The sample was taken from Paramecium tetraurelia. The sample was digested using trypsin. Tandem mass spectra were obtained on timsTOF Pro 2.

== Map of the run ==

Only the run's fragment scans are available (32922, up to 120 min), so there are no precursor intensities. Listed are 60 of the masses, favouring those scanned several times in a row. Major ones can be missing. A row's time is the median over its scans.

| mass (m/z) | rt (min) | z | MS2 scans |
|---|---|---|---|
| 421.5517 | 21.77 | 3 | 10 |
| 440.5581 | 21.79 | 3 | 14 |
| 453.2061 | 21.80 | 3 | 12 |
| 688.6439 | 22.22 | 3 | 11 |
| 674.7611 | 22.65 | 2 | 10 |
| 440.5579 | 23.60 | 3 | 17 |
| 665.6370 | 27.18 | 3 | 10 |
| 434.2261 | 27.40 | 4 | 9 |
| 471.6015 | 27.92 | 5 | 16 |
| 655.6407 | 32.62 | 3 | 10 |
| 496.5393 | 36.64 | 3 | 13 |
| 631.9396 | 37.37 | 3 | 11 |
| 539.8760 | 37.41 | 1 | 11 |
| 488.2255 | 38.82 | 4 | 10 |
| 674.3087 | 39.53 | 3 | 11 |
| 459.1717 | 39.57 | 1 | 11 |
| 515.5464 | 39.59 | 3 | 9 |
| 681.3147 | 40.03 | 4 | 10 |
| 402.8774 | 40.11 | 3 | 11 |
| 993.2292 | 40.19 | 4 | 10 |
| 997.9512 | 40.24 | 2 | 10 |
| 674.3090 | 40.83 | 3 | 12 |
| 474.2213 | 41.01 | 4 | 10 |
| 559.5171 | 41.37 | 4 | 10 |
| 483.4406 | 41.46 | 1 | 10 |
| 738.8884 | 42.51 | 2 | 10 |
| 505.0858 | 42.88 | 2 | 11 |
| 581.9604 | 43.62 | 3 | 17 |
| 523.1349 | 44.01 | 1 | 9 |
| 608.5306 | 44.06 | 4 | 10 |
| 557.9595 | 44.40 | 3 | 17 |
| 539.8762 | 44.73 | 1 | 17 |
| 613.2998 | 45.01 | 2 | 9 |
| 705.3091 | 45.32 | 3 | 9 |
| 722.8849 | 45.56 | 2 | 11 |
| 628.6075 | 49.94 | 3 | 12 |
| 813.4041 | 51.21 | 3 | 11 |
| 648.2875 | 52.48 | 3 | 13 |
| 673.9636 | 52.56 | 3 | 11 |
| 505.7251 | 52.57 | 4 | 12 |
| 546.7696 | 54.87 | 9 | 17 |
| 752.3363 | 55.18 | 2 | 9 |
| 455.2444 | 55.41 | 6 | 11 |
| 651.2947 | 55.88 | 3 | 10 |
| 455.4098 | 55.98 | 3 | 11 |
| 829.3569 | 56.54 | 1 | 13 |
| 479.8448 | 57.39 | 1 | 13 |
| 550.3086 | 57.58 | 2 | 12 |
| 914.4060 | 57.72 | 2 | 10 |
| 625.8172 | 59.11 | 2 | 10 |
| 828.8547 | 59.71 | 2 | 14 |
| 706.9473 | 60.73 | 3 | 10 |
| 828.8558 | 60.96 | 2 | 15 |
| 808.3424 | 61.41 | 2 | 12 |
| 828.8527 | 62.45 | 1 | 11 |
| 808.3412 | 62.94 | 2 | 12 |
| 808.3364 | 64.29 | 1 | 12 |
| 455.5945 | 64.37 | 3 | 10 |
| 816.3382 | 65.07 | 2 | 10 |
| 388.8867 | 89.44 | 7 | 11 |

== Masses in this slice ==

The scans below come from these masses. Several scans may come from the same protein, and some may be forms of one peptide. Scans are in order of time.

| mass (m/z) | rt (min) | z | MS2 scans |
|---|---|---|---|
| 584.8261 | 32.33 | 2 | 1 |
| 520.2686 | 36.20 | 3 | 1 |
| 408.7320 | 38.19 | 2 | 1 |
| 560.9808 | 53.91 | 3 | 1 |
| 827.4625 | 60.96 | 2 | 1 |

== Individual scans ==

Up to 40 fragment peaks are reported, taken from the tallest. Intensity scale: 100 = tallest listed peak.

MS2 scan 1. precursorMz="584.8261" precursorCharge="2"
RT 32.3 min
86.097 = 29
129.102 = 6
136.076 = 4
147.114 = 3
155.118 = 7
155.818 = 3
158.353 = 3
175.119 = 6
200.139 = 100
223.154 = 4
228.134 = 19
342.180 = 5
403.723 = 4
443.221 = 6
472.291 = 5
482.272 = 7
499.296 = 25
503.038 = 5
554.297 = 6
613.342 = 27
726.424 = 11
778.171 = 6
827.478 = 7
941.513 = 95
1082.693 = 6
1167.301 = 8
Proposed peptide: [Carbamidomethyl]-GINTLNPQVR - 70%
From: Large ribosomal subunit protein uL30B (Rpl7-2, A0BD73) (or a close relative), if the peptide is right
Assignments:
86.097 Imm-L/I
175.119 y(1)
200.139 a(2)
228.134 b(2)
342.180 b(3)
443.221 b(4)
482.272 y(4)-17
499.296 y(4)
613.342 y(5)
726.424 y(6)
827.478 y(7)
941.513 y(8)

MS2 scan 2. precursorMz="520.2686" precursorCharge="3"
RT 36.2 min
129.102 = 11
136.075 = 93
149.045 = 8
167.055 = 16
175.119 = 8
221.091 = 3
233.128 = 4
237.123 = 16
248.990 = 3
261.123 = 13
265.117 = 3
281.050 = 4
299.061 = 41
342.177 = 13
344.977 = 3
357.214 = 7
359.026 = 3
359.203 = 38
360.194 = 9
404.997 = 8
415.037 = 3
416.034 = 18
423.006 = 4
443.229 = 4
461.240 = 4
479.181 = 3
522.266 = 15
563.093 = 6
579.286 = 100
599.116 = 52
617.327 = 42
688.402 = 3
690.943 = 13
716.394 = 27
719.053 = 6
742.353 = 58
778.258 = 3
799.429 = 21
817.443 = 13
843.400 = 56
Proposed peptide: KVEPYVTYGYPSR - 99%
From: Large ribosomal subunit protein uL30B (Rpl7-2, A0BD73) (or a close relative)
Assignments:
136.075 Imm-Y
175.119 y(1)
221.091 int YG
233.128 int PY-28
237.123 int TY-28
261.123 int PY
265.117 int TY
342.177 y(3)-17
357.214 b(3)
359.203 y(3)
461.240 int PYVT
522.266 y(4)
579.286 y(5)
617.327 b(5)
688.402 a(6)
716.394 b(6)
742.353 y(6)
799.429 b(7)-18
817.443 b(7)
843.400 y(7)

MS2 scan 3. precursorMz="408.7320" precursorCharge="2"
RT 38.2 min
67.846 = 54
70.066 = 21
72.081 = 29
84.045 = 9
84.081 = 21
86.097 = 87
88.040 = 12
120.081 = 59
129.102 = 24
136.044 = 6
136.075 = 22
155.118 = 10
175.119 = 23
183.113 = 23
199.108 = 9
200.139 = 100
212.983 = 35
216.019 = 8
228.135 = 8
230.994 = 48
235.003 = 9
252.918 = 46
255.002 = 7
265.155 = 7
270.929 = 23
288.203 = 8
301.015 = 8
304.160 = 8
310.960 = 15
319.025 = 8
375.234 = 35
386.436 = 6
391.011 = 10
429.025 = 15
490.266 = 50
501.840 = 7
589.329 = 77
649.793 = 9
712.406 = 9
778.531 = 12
Proposed peptide: NLVDSLR - 95%
From: a variant or close relative of Large ribosomal subunit protein uL30B (Rpl7-2, A0BD73)
Assignments:
72.081 Imm-V
86.097 Imm-L/I
88.040 Imm-D
175.119 y(1)
200.139 a(2)
228.135 b(2)
288.203 y(2)
375.234 y(3)
490.266 y(4)
589.329 y(5)

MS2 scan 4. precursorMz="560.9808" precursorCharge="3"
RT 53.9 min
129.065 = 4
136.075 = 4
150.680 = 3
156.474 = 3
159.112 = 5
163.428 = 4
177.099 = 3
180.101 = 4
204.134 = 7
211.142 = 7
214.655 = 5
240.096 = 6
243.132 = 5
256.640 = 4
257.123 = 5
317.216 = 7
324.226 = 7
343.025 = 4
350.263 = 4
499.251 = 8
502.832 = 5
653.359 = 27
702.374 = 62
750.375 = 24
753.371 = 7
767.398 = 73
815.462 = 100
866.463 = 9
Proposed peptide: IPITNNNVIEQQLGK - 99%
From: Large ribosomal subunit protein uL30B (Rpl7-2, A0BD73) (or a close relative)
Assignments:
159.112 y(3)^2
204.134 y(2)
211.142 b(2)
243.132 int IE
257.123 int QQ
317.216 y(3)
324.226 b(3)
499.251 int IEQQ
653.359 b(6)
702.374 y(6)
750.375 b(7)-17
767.398 b(7)
815.462 y(7)
866.463 b(8)

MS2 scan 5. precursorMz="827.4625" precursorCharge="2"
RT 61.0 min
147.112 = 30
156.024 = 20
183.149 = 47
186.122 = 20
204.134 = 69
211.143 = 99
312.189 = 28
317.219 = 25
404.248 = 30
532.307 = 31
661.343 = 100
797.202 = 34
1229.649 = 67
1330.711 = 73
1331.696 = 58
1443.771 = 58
Proposed peptide: IPITNNNIIEQSLGK - 99%
From: a variant or close relative of Large ribosomal subunit protein uL30B (Rpl7-2, A0BD73)
Assignments:
147.112 y(1)
183.149 a(2)
186.122 y(2)-18
204.134 y(2)
211.143 b(2)
312.189 int PIT
317.219 y(3)
404.248 y(4)
532.307 y(5)
661.343 y(6)
1229.649 y(11)
1330.711 y(12)
1443.771 y(13)

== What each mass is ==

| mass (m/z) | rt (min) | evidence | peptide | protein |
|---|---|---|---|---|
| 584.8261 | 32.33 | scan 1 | [Carbamidomethyl]-GINTLNPQVR (uncertain) | Rpl7-2 (or a close relative), if the peptide is right |
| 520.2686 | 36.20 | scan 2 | KVEPYVTYGYPSR | Rpl7-2 (or a close relative) |
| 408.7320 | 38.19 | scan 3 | NLVDSLR | a variant or close relative of Rpl7-2 |
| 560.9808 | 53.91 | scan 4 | IPITNNNVIEQQLGK | Rpl7-2 (or a close relative) |
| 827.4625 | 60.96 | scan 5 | IPITNNNIIEQSLGK | a variant or close relative of Rpl7-2 |

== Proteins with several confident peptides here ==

- Scans 2, 3, 4 and 5: 4 peptides of Large ribosomal subunit protein uL30B (Rpl7-2, A0BD73) or of its close relatives. Scan 1 may belong here too.